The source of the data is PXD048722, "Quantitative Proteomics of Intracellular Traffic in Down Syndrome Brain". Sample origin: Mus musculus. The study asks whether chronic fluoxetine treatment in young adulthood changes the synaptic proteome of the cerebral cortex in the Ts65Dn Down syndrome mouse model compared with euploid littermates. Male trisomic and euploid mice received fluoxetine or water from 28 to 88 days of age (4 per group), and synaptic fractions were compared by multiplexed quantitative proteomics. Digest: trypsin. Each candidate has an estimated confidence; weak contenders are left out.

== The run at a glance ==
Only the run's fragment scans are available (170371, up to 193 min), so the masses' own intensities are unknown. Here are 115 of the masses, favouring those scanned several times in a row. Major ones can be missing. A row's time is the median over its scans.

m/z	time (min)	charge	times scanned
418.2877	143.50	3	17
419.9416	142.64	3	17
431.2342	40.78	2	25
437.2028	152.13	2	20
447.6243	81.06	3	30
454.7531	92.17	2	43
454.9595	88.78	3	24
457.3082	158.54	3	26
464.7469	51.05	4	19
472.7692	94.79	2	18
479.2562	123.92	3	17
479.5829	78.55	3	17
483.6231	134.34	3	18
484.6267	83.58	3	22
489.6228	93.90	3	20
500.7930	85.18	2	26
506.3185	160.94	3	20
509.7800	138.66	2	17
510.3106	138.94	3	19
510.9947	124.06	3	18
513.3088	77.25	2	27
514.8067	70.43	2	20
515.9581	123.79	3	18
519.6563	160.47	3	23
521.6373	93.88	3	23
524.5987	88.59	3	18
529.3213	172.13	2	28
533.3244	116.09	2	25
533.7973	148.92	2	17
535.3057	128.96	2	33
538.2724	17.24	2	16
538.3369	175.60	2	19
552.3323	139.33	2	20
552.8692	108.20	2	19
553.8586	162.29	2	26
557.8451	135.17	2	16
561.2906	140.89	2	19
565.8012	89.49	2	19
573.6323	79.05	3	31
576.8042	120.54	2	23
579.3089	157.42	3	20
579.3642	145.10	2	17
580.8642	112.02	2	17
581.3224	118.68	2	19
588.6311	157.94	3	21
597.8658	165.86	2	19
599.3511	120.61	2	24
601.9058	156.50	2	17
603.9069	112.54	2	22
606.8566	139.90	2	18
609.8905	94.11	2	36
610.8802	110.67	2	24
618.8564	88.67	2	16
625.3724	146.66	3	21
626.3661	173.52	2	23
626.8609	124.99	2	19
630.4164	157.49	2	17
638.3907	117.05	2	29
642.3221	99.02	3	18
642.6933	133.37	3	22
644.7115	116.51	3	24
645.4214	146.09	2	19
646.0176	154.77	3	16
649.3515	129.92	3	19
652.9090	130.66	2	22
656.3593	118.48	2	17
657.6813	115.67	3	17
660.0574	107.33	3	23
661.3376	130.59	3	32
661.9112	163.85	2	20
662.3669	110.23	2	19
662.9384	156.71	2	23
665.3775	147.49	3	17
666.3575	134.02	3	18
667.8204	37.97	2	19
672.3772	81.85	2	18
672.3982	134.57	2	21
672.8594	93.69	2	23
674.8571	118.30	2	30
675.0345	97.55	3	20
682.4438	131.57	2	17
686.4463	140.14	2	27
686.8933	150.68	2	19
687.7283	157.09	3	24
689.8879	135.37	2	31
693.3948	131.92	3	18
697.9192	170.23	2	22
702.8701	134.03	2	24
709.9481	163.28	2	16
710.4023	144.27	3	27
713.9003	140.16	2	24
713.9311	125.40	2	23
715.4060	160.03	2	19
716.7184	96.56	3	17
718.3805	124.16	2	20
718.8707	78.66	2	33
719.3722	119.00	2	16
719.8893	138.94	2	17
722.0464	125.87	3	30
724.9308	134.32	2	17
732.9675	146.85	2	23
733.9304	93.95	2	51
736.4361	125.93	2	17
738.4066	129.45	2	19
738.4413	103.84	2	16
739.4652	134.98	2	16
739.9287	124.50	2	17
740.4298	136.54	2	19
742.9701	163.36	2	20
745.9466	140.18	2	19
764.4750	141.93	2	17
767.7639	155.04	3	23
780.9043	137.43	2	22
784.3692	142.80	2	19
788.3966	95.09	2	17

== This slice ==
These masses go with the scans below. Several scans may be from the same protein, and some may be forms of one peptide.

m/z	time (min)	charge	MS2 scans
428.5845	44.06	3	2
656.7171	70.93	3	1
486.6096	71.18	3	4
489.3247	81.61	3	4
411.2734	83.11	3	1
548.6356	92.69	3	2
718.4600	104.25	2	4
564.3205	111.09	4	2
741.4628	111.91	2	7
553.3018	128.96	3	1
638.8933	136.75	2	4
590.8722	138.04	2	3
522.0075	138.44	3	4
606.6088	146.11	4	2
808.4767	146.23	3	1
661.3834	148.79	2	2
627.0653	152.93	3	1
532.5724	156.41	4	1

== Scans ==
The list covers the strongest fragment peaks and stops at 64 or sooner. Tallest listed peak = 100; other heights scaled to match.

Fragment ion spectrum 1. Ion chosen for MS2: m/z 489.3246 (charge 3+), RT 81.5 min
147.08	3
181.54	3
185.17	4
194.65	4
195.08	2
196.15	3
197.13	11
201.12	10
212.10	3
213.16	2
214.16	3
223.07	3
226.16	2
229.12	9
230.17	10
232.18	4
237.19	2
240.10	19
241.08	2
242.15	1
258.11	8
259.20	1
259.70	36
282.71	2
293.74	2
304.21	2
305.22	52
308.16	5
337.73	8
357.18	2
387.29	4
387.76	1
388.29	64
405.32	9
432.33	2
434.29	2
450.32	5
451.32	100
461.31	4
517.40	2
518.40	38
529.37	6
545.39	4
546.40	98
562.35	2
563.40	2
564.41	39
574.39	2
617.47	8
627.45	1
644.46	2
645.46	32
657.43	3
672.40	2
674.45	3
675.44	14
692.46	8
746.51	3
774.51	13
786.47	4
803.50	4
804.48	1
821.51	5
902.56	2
Annotation: LV-CO internal = 185.17, VE-CO internal = 201.12, LV internal = 213.16, QL-CO internal = 214.16, y1++ = 226.16, VE internal = 229.12, EQ-H2O internal = 240.10, QL internal = 242.15, EQ internal = 258.11, y2++ = 282.71, whole tag = 305.22, VEQ internal = 357.18, b4++ = 387.76, a1 = 405.32, y1-NH3 = 434.29, y1 = 451.32, a2 = 518.40, b2-NH3 = 529.37, b2 = 546.40, y2 = 564.41, a3 = 617.47, b3-H2O = 627.45, b3 = 645.46, y3-H2O = 674.45, y3-NH3 = 675.44, y3 = 692.46, a4 = 746.51, b4 = 774.51, y4-H2O = 803.50, y4-NH3 = 804.48, y4 = 821.51, b5 = 902.56
Leading candidate: K[+304.2071]LVEQLK[+304.2071] - 70%
From: Guanine nucleotide-binding protein G(I)/G(S)/G(O) subunit gamma-2 (Gng2, P63213) (or a close relative), if the peptide is right

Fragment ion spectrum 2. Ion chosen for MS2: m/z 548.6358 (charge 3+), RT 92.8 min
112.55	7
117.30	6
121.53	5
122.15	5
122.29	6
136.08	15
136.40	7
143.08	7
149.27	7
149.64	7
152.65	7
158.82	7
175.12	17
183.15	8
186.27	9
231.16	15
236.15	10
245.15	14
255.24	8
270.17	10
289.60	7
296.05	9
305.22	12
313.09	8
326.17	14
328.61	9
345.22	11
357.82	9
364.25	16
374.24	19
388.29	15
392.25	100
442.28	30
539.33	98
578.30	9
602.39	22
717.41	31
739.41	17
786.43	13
Annotation: y1 = 175.12, y5++ = 270.17, whole tag = 305.22, PLD internal = 326.17, y3 = 345.22, a1 = 364.25, b1 = 392.25, y4 = 442.28, y5 = 539.33, b3 = 602.39, b4 = 717.41, y7 = 739.41, b5-H2O = 786.43
Leading candidate: [+304.2071]-SPLDSTAEPPAVR - 99%
From: SEC24 homolog C, COPII coat complex component (Sec24c, G3X972)

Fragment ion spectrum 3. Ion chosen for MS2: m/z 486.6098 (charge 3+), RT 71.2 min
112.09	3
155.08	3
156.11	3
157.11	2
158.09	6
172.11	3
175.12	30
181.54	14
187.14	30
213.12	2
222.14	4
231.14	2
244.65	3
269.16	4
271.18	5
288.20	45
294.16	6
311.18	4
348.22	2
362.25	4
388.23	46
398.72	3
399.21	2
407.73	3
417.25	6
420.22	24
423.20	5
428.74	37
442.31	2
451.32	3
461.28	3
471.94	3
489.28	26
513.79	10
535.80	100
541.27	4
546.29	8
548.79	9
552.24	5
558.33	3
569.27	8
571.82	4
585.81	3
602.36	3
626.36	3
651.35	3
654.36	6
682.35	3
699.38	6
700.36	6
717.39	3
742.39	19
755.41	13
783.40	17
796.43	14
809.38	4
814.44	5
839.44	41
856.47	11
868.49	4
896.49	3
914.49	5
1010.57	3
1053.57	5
Annotation: imm. R-NH3 = 112.09, y1-H2O = 157.11, y1-NH3 = 158.09, y1 = 175.12, y2-NH3 = 271.18, y2 = 288.20, y7++ = 398.72, b6-NH3++ = 420.22, b6++ = 428.74, y4 = 489.28, b9++ = 585.81, y5 = 602.36, y7 = 796.43, b6-NH3 = 839.44, b6 = 856.47
Leading candidate: [+304.2071]-TQAGHGINSLR - 25%
From: Protein cordon-bleu (Cobl, Q5NBX1), if the peptide is right

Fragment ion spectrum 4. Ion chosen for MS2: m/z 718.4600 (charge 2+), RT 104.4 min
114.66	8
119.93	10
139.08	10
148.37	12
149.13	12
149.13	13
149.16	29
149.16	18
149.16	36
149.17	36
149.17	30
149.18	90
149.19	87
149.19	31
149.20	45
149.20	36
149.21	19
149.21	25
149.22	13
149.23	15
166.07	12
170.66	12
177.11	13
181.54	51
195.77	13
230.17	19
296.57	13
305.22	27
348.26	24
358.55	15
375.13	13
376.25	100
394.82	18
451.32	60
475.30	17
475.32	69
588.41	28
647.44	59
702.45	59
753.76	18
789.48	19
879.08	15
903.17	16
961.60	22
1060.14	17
Annotation: whole tag = 305.22, a1 = 348.26, b1 = 376.25, y1 = 451.32, b2 = 475.32, b3 = 588.41, y3 = 647.44, b4 = 702.45, b5 = 789.48, y6 = 961.60
Leading candidate: [+304.2071]-AVLNSPVK[+304.2071] - 99%
From: SEC24 homolog C, COPII coat complex component (Sec24c, G3X972)

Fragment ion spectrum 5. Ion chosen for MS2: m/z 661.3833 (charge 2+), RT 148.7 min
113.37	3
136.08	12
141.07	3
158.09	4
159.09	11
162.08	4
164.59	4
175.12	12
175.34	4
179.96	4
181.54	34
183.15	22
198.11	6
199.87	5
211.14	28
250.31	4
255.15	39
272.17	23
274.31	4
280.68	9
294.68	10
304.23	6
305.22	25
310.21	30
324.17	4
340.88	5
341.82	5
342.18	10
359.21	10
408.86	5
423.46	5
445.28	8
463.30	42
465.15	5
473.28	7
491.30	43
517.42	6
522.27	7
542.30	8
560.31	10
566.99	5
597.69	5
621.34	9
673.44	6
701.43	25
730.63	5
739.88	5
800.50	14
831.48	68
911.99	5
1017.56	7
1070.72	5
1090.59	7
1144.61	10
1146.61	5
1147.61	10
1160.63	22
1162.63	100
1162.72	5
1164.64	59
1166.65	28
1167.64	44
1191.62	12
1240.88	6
Annotation: imm. Y = 136.08, y1-NH3 = 158.09, imm. W = 159.09, y1 = 175.12, y2-NH3 = 255.15, y2 = 272.17, whole tag = 305.22, PIV internal = 310.21, y3-NH3 = 342.18, y3 = 359.21, a1 = 463.30, PIVY internal = 473.28, b1 = 491.30, y4 = 522.27, PIVYS internal = 560.31, y5 = 621.34, a3 = 673.44, b3 = 701.43, b4 = 800.50, y7 = 831.48
Leading candidate: [+304.2071]-WPIVYSPR - 99%
From: Histone deacetylase 11 (Hdac11, Q91WA3)

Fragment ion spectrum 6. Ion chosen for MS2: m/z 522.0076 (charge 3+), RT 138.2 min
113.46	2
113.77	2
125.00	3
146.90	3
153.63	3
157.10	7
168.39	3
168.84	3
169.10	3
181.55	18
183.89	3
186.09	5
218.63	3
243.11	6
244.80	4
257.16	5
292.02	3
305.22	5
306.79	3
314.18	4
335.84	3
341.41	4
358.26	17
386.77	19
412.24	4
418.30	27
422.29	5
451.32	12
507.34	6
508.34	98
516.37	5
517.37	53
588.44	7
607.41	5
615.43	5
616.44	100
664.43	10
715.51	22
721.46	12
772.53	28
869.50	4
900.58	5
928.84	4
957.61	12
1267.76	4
Annotation: VG internal = 157.10, GAG internal = 186.09, GAGG internal = 243.11, whole tag = 305.22, b1 = 418.30, y1 = 451.32, y2 = 508.34, b2 = 517.37, a3 = 588.44, y3 = 607.41, b3 = 616.44, y4 = 664.43, b4 = 715.51, y5 = 721.46, b5 = 772.53, b7 = 900.58, b8 = 957.61
Leading candidate: [+304.2071]-LVVVGAGGVGK[+304.2071] - 99%
From: GTPase KRas (Kras, P32883) (or a close relative)

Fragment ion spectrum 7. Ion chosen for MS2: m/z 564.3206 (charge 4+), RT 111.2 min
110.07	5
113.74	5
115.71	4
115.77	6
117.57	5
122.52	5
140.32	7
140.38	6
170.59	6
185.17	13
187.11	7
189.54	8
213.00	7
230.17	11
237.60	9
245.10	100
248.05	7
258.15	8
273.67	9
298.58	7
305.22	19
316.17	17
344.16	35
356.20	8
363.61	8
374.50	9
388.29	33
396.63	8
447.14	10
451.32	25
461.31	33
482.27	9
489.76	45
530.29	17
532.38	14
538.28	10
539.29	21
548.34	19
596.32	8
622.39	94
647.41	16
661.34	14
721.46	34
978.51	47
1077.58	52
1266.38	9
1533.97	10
Annotation: PM[+15.9949] internal = 245.10, whole tag = 305.22, VPM[+15.9949] internal = 344.16, DSED internal = 447.14, y1 = 451.32, b6++ = 489.76, b7-H2O++ = 530.29, b2 = 532.38, b7++ = 539.29, y2-NH3 = 548.34, y3 = 622.39, b3 = 647.41, b9++ = 661.34, y4 = 721.46, b6 = 978.51, b7 = 1077.58
Leading candidate: VK[+304.2071]DSEDVPM[+15.9949]VLVGNK[+304.2071] - 99%
From: GTPase KRas (Kras, P32883)

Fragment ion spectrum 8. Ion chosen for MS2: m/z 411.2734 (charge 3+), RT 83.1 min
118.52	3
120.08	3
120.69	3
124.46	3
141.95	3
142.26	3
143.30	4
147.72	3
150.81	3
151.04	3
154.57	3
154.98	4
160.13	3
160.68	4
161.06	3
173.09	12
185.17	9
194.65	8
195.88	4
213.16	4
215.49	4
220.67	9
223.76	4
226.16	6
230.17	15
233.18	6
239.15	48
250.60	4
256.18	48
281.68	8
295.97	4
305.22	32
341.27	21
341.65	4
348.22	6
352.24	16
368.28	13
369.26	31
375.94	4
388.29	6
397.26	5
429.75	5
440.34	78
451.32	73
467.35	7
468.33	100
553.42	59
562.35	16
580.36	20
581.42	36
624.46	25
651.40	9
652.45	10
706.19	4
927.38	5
Annotation: LV-CO internal = 185.17, LV internal = 213.16, y1++ = 226.16, b2-NH3 = 239.15, b2 = 256.18, y2-H2O++ = 281.68, whole tag = 305.22, a3 = 341.27, b3-NH3 = 352.24, b3 = 369.26, a4 = 440.34, y1 = 451.32, b4 = 468.33, a5 = 553.42, y2-H2O = 562.35, y2 = 580.36, b5 = 581.42, a6 = 624.46, y3 = 651.40, b6 = 652.45
Leading candidate: VRLVIAEK[+304.2071] - 99%
From: Ganglioside-induced differentiation-associated protein 1-like 1 (Gdap1l1, Q8VE33) (or a close relative)

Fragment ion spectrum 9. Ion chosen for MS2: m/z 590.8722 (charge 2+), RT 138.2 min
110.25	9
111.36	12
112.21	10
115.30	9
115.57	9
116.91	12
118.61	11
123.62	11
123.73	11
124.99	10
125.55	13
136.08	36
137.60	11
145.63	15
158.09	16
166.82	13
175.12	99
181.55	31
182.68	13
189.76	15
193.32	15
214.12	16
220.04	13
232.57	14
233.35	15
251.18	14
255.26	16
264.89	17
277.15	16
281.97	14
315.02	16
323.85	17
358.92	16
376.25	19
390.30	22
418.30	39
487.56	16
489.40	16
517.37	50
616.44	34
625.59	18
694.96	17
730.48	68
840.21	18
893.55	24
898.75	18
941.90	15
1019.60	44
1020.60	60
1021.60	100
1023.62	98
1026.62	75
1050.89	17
Annotation: imm. Y = 136.08, y1-NH3 = 158.09, y1 = 175.12, a1 = 390.30, b1 = 418.30, b2 = 517.37, b3 = 616.44, b4 = 730.48, b5 = 893.55
Leading candidate: [+304.2071]-LVVNYLR - 95%
From: Protein cordon-bleu (Cobl, Q5NBX1)

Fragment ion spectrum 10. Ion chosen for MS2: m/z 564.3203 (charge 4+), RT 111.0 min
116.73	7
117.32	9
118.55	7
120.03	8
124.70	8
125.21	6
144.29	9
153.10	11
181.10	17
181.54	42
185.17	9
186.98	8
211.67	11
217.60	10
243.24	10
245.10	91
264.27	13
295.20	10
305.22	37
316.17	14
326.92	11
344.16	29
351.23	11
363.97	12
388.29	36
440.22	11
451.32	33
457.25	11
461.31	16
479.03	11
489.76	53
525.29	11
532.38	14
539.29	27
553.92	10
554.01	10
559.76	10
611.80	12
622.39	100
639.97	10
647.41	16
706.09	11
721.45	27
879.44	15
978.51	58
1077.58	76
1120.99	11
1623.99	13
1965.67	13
Same precursor as scan 7 and at about the same time. The peaks in common include scan 7's b3, b6, b6++, b7, b7++, y1, y3 and y4.
Annotation: whole tag = 305.22, VPM[+15.9949] internal = 344.16, y1 = 451.32, PM[+15.9949]VL internal = 457.25, b6++ = 489.76, b2 = 532.38, b7++ = 539.29, y3 = 622.39, b3 = 647.41, y4 = 721.45, b6 = 978.51, b7 = 1077.58
Leading candidate: VK[+304.2071]DSEDVPM[+15.9949]VLVGNK[+304.2071] - 98%
From: GTPase KRas (Kras, P32883)

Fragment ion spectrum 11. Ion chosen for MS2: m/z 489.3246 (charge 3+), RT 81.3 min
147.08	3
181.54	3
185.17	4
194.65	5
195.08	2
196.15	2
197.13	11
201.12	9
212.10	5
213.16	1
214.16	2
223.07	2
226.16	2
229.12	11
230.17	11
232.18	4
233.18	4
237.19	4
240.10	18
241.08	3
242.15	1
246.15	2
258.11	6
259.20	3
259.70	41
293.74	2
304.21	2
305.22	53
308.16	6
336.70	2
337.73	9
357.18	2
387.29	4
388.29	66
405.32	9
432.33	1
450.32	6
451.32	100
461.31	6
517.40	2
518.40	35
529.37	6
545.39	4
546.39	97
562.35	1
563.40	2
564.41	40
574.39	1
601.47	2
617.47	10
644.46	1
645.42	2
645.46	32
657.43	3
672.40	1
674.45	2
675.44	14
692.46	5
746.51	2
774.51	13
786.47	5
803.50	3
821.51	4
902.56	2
Annotation: LV-CO internal = 185.17, VE-CO internal = 201.12, LV internal = 213.16, QL-CO internal = 214.16, y1++ = 226.16, VE internal = 229.12, EQ-H2O internal = 240.10, QL internal = 242.15, EQ internal = 258.11, whole tag = 305.22, VEQ internal = 357.18, a1 = 405.32, y1 = 451.32, a2 = 518.40, b2-NH3 = 529.37, b2 = 546.39, y2 = 564.41, a3 = 617.47, b3 = 645.46, y3-H2O = 674.45, y3-NH3 = 675.44, y3 = 692.46, a4 = 746.51, b4 = 774.51, y4-H2O = 803.50, y4 = 821.51, b5 = 902.56
Leading candidate: K[+304.2071]LVEQLK[+304.2071] - 75%
From: Guanine nucleotide-binding protein G(I)/G(S)/G(O) subunit gamma-2 (Gng2, P63213) (or a close relative), if the peptide is right

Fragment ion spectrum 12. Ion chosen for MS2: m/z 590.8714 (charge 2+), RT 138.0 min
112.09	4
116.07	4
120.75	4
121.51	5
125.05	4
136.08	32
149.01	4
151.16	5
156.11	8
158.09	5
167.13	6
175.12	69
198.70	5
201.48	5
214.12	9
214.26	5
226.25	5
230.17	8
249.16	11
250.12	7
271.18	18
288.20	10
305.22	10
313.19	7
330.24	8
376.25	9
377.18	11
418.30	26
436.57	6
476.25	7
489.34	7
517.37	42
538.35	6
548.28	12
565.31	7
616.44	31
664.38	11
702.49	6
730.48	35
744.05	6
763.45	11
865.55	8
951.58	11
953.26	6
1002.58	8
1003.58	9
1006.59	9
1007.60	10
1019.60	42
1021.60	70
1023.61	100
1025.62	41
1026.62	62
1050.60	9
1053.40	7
The same precursor as scan 9 and at about the same time. Recurring here: scan 9's b1, b2, b3, b4 and y1.
Annotation: imm. R-NH3 = 112.09, imm. Y = 136.08, y1-NH3 = 158.09, y1 = 175.12, y2-NH3 = 271.18, y2 = 288.20, whole tag = 305.22, VVN internal = 313.19, VNY internal = 377.18, b1 = 418.30, VVNY internal = 476.25, b2 = 517.37, y4-NH3 = 548.28, y4 = 565.31, b3 = 616.44, y5 = 664.38, a4 = 702.49, b4 = 730.48, y6 = 763.45
Leading candidate: [+304.2071]-LVVNYLR - 99%
From: Protein cordon-bleu (Cobl, Q5NBX1)

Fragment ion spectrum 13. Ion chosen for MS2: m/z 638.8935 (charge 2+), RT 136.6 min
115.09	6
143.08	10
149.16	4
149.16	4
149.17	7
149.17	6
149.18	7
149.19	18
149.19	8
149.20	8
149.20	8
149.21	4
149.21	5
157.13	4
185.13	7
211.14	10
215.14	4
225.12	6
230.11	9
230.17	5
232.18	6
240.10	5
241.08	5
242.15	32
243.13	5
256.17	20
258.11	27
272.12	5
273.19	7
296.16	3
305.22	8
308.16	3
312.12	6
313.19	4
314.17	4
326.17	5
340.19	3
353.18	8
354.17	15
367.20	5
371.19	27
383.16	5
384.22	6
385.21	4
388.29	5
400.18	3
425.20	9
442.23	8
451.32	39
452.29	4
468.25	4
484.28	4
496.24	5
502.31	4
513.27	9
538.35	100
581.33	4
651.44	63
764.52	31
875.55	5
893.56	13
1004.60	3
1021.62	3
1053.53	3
Annotation: a2 = 115.09, b2 = 143.08, AL-CO internal = 157.13, AL internal = 185.13, EL-CO internal = 215.14, EL-H2O internal = 225.12, QE-CO internal = 230.11, QE-H2O internal = 240.10, LQ internal = 242.15, EL internal = 243.13, b3 = 256.17, QE internal = 258.11, whole tag = 305.22, ALQ internal = 313.19, LQE-H2O internal = 353.18, b4-NH3 = 367.20, LQE internal = 371.19, b4 = 384.22, ALQE internal = 442.23, y1 = 451.32, LQEL internal = 484.28, b5-NH3 = 496.24, y6-H2O++ = 502.31, b5 = 513.27, y2 = 538.35, y3 = 651.44, y4 = 764.52, y5-H2O = 875.55, y5 = 893.56, y6-NH3 = 1004.60, y6 = 1021.62
Leading candidate: AALQELLSK[+304.2071] - 99%
From: Small ribosomal subunit protein eS25 (Rps25, P62852)

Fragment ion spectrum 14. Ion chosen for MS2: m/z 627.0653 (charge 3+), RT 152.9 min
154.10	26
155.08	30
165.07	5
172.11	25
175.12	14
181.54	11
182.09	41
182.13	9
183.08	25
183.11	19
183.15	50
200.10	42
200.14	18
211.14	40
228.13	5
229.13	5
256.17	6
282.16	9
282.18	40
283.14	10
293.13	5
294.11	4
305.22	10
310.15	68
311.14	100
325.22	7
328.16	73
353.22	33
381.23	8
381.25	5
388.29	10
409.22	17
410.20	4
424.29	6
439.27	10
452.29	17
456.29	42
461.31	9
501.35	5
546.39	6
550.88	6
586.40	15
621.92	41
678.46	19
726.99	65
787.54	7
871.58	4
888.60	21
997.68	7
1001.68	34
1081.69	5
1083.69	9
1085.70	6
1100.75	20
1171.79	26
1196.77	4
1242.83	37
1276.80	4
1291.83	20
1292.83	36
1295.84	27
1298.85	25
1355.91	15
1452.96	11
Annotation: a2 = 172.11, y1 = 175.12, b2-H2O = 182.09, b2-NH3 = 183.08, PL-CO internal = 183.15, b2 = 200.10, QV-CO internal = 200.14, PL internal = 211.14, QV internal = 228.13, y2-NH3 = 229.13, LAA internal = 256.17, PLA internal = 282.18, whole tag = 305.22, b3-H2O = 310.15, b3-NH3 = 311.14, b3 = 328.16, PLAA internal = 353.22, VPLA internal = 381.25, b4-H2O = 409.22, b4-NH3 = 410.20, y4-NH3 = 439.27, PLAAV internal = 452.29, y4 = 456.29, y6++ = 501.35, IK[+304.2071] internal = 546.39, y7++ = 550.88, y8++ = 586.40, y9++ = 621.92, y10++ = 678.46, y11++ = 726.99, y5-NH3 = 871.58, y5 = 888.60, y6 = 1001.68, y7 = 1100.75, y8 = 1171.79, y9 = 1242.83, y10 = 1355.91, y11 = 1452.96
Leading candidate: QAQVPLAAVIK[+304.2071]PLAR - 99%
From: SEC24 homolog C, COPII coat complex component (Sec24c, G3X972)

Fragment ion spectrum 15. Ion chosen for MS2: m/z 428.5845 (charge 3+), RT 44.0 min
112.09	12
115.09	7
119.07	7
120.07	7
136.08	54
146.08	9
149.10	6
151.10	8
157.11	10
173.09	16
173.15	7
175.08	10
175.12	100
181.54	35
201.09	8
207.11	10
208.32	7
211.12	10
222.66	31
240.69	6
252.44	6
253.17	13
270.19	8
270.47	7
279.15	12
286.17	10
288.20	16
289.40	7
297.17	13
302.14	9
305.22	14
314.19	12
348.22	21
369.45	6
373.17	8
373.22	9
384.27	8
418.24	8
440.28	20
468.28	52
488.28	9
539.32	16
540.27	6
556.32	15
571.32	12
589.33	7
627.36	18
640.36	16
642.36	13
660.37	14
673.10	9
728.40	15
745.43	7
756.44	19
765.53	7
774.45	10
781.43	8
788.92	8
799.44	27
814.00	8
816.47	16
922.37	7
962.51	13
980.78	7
Annotation: imm. R-NH3 = 112.09, imm. Y = 136.08, y1-H2O = 157.11, AT internal = 173.09, y1 = 175.12, AE internal = 201.09, y3++ = 222.66, IR internal = 270.19, TAE internal = 302.14, whole tag = 305.22, y2-NH3 = 314.19, ATAE internal = 373.17, y6++ = 373.22, a1 = 440.28, b1 = 468.28, b2 = 539.32, y4-NH3 = 556.32, y5-NH3 = 627.36, b3 = 640.36, y6-NH3 = 728.40, y6 = 745.43, y7-NH3 = 799.44, y7 = 816.47
Leading candidate: [+304.2071]-YATAEIRR - 95%
From: Ganglioside-induced differentiation-associated protein 1-like 1 (Gdap1l1, Q8VE33)

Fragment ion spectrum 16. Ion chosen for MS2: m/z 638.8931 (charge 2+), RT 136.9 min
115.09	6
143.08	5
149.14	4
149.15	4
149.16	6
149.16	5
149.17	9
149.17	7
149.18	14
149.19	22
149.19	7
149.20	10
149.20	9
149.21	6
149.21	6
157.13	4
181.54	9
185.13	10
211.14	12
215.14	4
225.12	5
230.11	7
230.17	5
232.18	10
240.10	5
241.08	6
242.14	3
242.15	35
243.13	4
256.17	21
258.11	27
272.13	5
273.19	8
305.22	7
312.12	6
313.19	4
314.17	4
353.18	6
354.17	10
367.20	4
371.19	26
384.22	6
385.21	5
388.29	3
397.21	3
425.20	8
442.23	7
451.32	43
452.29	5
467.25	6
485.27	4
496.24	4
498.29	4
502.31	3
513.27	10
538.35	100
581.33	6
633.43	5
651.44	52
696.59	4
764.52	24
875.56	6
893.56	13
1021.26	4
The same precursor as scan 13 and at about the same time. Recurring here: that scan's b3, b4, b5, y1, y2, y3, y4 and y5.
Annotation: a2 = 115.09, b2 = 143.08, AL-CO internal = 157.13, AL internal = 185.13, EL-CO internal = 215.14, EL-H2O internal = 225.12, QE-CO internal = 230.11, QE-H2O internal = 240.10, LQ internal = 242.15, EL internal = 243.13, b3 = 256.17, QE internal = 258.11, whole tag = 305.22, ALQ internal = 313.19, LQE-H2O internal = 353.18, b4-NH3 = 367.20, LQE internal = 371.19, b4 = 384.22, ALQE internal = 442.23, y1 = 451.32, a5 = 485.27, b5-NH3 = 496.24, y6-H2O++ = 502.31, b5 = 513.27, y2 = 538.35, y3-H2O = 633.43, y3 = 651.44, y4 = 764.52, y5-H2O = 875.56, y5 = 893.56
Leading candidate: AALQELLSK[+304.2071] - 99%
From: Small ribosomal subunit protein eS25 (Rps25, P62852)

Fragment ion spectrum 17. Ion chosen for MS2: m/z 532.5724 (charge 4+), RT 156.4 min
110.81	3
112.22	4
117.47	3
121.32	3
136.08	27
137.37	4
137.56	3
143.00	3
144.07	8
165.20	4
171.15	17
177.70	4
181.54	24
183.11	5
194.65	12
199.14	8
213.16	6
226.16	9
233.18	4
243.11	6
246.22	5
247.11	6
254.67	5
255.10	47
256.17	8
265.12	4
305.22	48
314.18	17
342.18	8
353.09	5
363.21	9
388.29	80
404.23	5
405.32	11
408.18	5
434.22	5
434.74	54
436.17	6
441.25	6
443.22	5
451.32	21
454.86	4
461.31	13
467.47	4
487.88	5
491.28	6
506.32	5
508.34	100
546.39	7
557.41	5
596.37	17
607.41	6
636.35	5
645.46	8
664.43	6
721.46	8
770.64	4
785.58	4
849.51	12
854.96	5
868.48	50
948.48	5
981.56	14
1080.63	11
Compared with scan 6, the neutral mass is about 563.26 Da heavier. Shared peaks include scan 6's y1, y2, y3, y4 and y5. Moved by the same mass: that scan's b1 to 981.56 (b5 here), b2 to 1080.63 (b6 here).
Annotation: imm. Y = 136.08, b1 = 144.07, VV-CO internal = 171.15, VV internal = 199.14, LV internal = 213.16, y1++ = 226.16, GAGG internal = 243.11, y2++ = 254.67, b2-H2O = 255.10, VVG internal = 256.17, whole tag = 305.22, a3 = 408.18, b4++ = 434.74, b3 = 436.17, y1 = 451.32, b5++ = 491.28, y2 = 508.34, K[+304.2071]L internal = 546.39, YK[+304.2071] internal = 596.37, y3 = 607.41, K[+304.2071]LV internal = 645.46, y4 = 664.43, y5 = 721.46, y7 = 849.51, b4 = 868.48, b5 = 981.56, b6 = 1080.63
Leading candidate: [+42.0106]-TEYK[+304.2071]LVVVGAGGVGK[+304.2071] - 99%
From: GTPase KRas (Kras, P32883) (or a close relative)

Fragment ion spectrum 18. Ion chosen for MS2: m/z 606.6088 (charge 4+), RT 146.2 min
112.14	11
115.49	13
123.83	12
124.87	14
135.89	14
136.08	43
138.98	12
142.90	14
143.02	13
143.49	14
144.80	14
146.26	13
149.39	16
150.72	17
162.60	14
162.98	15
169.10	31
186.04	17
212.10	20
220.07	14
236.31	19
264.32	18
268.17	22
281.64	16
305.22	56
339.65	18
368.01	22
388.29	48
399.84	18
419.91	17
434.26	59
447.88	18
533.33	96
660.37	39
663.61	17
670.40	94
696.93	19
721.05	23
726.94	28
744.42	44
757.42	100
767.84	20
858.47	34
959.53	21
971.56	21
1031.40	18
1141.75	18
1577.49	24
Annotation: imm. Y = 136.08, PA internal = 169.10, PN internal = 212.10, PAV internal = 268.17, whole tag = 305.22, b1 = 434.26, b2 = 533.33, y6 = 660.37, b6++ = 670.40, b7++ = 726.94, b4 = 744.42, y7 = 757.42, y8 = 858.47, y9 = 971.56
Leading candidate: [+304.2071]-EVPNYK[+304.2071]LITPAVVSER - 99%
From: Small ribosomal subunit protein eS25 (Rps25, P62852)

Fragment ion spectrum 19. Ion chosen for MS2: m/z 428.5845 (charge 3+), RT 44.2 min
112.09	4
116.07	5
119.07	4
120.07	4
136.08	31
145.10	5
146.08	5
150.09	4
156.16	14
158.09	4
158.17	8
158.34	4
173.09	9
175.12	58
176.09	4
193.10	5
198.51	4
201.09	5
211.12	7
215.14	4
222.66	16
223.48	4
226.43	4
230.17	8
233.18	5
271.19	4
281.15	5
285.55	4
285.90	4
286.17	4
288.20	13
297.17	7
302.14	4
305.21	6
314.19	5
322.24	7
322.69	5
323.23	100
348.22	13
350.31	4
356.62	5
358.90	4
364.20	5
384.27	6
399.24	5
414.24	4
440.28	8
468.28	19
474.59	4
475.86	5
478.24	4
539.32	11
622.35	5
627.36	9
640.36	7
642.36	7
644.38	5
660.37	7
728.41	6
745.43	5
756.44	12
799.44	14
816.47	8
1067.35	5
The same precursor as scan 15 and at about the same time. Shared peaks include that scan's b1, b2, b3, y1, y3++, y6 and y7.
Annotation: imm. R-NH3 = 112.09, imm. Y = 136.08, y1-NH3 = 158.09, y1 = 175.12, y3++ = 222.66, TAE internal = 302.14, whole tag = 305.21, y2-NH3 = 314.19, y5++ = 322.69, EIR internal = 399.24, a1 = 440.28, b1 = 468.28, b2 = 539.32, b3-H2O = 622.35, y5-NH3 = 627.36, b3 = 640.36, y5 = 644.38, y6-NH3 = 728.41, y6 = 745.43, y7-NH3 = 799.44, y7 = 816.47
Leading candidate: [+304.2071]-YATAEIRR - 98%
From: Ganglioside-induced differentiation-associated protein 1-like 1 (Gdap1l1, Q8VE33)

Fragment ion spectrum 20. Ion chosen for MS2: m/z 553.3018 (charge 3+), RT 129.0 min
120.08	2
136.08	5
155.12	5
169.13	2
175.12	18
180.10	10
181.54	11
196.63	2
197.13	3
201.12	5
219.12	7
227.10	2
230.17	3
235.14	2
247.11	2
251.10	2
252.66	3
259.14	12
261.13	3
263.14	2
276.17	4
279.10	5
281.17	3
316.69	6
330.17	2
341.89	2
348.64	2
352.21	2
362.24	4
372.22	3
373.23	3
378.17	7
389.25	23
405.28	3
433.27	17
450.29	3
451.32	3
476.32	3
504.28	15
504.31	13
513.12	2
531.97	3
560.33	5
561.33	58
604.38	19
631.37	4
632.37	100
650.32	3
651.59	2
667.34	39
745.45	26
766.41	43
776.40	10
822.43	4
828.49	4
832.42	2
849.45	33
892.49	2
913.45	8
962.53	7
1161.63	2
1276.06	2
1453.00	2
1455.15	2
Annotation: imm. Y = 136.08, y1 = 175.12, M[+15.9949]V-CO internal = 219.12, VY-CO internal = 235.14, M[+15.9949]V internal = 247.11, YD-CO internal = 251.10, y2-NH3 = 259.14, LM[+15.9949] internal = 261.13, VY internal = 263.14, y2 = 276.17, YD internal = 279.10, DIT internal = 330.17, b1 = 362.24, y3-NH3 = 372.22, VYD internal = 378.17, y3 = 389.25, a2 = 405.28, b2 = 433.27, a3 = 476.32, y4 = 504.28, b3 = 504.31, p-CH4SO+++ = 531.97, b4 = 561.33, a5 = 604.38, b5 = 632.37, y5-NH3 = 650.32, y5 = 667.34, b6 = 745.45, y6 = 766.41, b7-CH4SO = 828.49, y7-CH4SO = 849.45, b7 = 892.49, y7 = 913.45, y8-CH4SO = 962.53, y11-CH4SO = 1161.63
Leading candidate: [+304.2071]-GAAGALM[+15.9949]VYDITR - 99%
From: Ras-related protein Rab-14 (Rab14, Q91V41)

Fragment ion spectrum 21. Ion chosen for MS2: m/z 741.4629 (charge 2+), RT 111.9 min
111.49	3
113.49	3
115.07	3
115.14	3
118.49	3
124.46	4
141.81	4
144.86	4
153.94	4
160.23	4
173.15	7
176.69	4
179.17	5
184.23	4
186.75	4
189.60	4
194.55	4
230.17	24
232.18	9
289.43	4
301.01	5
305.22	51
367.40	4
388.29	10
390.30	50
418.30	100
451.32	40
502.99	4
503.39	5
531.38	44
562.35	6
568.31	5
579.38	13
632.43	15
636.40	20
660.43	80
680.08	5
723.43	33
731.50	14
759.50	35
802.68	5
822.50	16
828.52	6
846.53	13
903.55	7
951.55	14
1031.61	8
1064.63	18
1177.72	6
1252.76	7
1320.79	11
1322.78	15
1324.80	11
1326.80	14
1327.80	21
Annotation: whole tag = 305.22, a1 = 390.30, b1 = 418.30, y1 = 451.32, a2 = 503.39, b2 = 531.38, y2-NH3 = 562.35, y2 = 579.38, a3 = 632.43, y3 = 636.40, b3 = 660.43, y4 = 723.43, a4 = 731.50, b4 = 759.50, y5 = 822.50, b5-H2O = 828.52, b5 = 846.53, b6 = 903.55, y6 = 951.55, b7 = 1031.61, y7 = 1064.63
Leading candidate: [+304.2071]-IIEVSGQK[+304.2071] - 99%
From: Ras-related protein Rab-14 (Rab14, Q91V41)

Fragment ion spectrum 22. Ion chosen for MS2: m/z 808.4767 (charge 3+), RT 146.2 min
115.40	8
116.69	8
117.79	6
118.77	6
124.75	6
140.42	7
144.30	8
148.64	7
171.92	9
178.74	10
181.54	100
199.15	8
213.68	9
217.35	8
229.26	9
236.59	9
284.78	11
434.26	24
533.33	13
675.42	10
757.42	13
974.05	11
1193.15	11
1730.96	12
The same neutral mass as scan 18, in a different charge state and at about the same time. The peaks in common include that scan's b1, b2 and y7.
Annotation: b1 = 434.26, b2 = 533.33, y7 = 757.42
Leading candidate: [+304.2071]-EVPNYK[+304.2071]LITPAVVSER - 60%
From: Small ribosomal subunit protein eS25 (Rps25, P62852), if the peptide is right

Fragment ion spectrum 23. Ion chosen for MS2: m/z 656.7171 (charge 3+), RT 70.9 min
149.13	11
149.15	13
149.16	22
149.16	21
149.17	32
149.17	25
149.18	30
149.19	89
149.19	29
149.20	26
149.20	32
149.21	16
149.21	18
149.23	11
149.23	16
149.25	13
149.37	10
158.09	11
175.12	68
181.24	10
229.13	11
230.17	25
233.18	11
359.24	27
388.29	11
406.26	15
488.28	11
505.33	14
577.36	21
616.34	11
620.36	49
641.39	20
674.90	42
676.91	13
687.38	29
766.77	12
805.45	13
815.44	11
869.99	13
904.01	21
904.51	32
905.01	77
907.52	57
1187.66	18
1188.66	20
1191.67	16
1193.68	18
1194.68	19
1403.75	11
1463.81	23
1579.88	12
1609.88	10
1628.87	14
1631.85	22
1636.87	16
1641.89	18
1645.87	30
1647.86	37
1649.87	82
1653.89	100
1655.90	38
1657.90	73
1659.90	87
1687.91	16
Annotation: y1-NH3 = 158.09, y1 = 175.12, y2-NH3 = 229.13, y3 = 359.24, b1 = 406.26, y4 = 488.28, b2 = 505.33, b5++ = 577.36, y5 = 616.34, b3 = 620.36, b6++ = 641.39, y9++ = 674.90, b7++ = 676.91, y6 = 687.38, b9++ = 805.45, y7 = 815.44, y10 = 1463.81
Leading candidate: [+304.2071]-TVDTK[+304.2071]QAQELAR - 99%
From: GTPase KRas (Kras, P32883)

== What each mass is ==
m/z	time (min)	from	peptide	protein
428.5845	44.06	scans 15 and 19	[+304.2071]-YATAEIRR	Gdap1l1
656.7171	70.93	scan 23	[+304.2071]-TVDTK[+304.2071]QAQELAR	Kras
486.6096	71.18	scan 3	[+304.2071]-TQAGHGINSLR (only a guess)	Cobl, if the peptide is right
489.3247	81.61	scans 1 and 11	K[+304.2071]LVEQLK[+304.2071] (uncertain)	Gng2 (or a close relative), if the peptide is right
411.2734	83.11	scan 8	VRLVIAEK[+304.2071]	Gdap1l1 (or a close relative)
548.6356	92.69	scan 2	[+304.2071]-SPLDSTAEPPAVR	Sec24c
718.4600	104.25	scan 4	[+304.2071]-AVLNSPVK[+304.2071]	Sec24c
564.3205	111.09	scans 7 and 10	VK[+304.2071]DSEDVPM[+15.9949]VLVGNK[+304.2071]	Kras
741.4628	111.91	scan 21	[+304.2071]-IIEVSGQK[+304.2071]	Rab14
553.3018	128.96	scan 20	[+304.2071]-GAAGALM[+15.9949]VYDITR	Rab14
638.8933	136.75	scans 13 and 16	AALQELLSK[+304.2071]	Rps25
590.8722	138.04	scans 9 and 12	[+304.2071]-LVVNYLR	Cobl
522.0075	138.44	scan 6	[+304.2071]-LVVVGAGGVGK[+304.2071]	Kras (or a close relative)
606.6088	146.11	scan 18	[+304.2071]-EVPNYK[+304.2071]LITPAVVSER	Rps25
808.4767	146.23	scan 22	[+304.2071]-EVPNYK[+304.2071]LITPAVVSER (uncertain)	Rps25, if the peptide is right
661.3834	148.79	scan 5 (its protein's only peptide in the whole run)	[+304.2071]-WPIVYSPR	Hdac11 (rests on one peptide)
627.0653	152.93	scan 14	QAQVPLAAVIK[+304.2071]PLAR	Sec24c
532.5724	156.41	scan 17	[+42.0106]-TEYK[+304.2071]LVVVGAGGVGK[+304.2071]	Kras (or a close relative)

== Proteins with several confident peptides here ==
- Scans 2, 4 and 14: 3 peptides of SEC24 homolog C, COPII coat complex component (Sec24c, G3X972). These scans cover residues 392-406, 860-867 and 959-971 of its 1096 residues.
- Scans 6, 7, 10, 17 and 23: 4 peptides of GTPase KRas (Kras, P32883). These scans cover residues 2-16, 103-117 and 124-135 of its 189 residues. 2 of the peptides could also come from a close relative.
- Scans 8, 15 and 19: 2 peptides of Ganglioside-induced differentiation-associated protein 1-like 1 (Gdap1l1, Q8VE33). These scans cover residues 64-71 and 179-186 of its 370 residues. 1 of the peptides could also come from a close relative.
- Scans 13, 16 and 18: 2 peptides of Small ribosomal subunit protein eS25 (Rps25, P62852). These scans cover residues 61-76 and 86-94 of its 125 residues. Scan 22 may belong here too.
- Scans 20 and 21: 2 peptides of Ras-related protein Rab-14 (Rab14, Q91V41). These scans cover residues 52-59 and 83-95 of its 215 residues.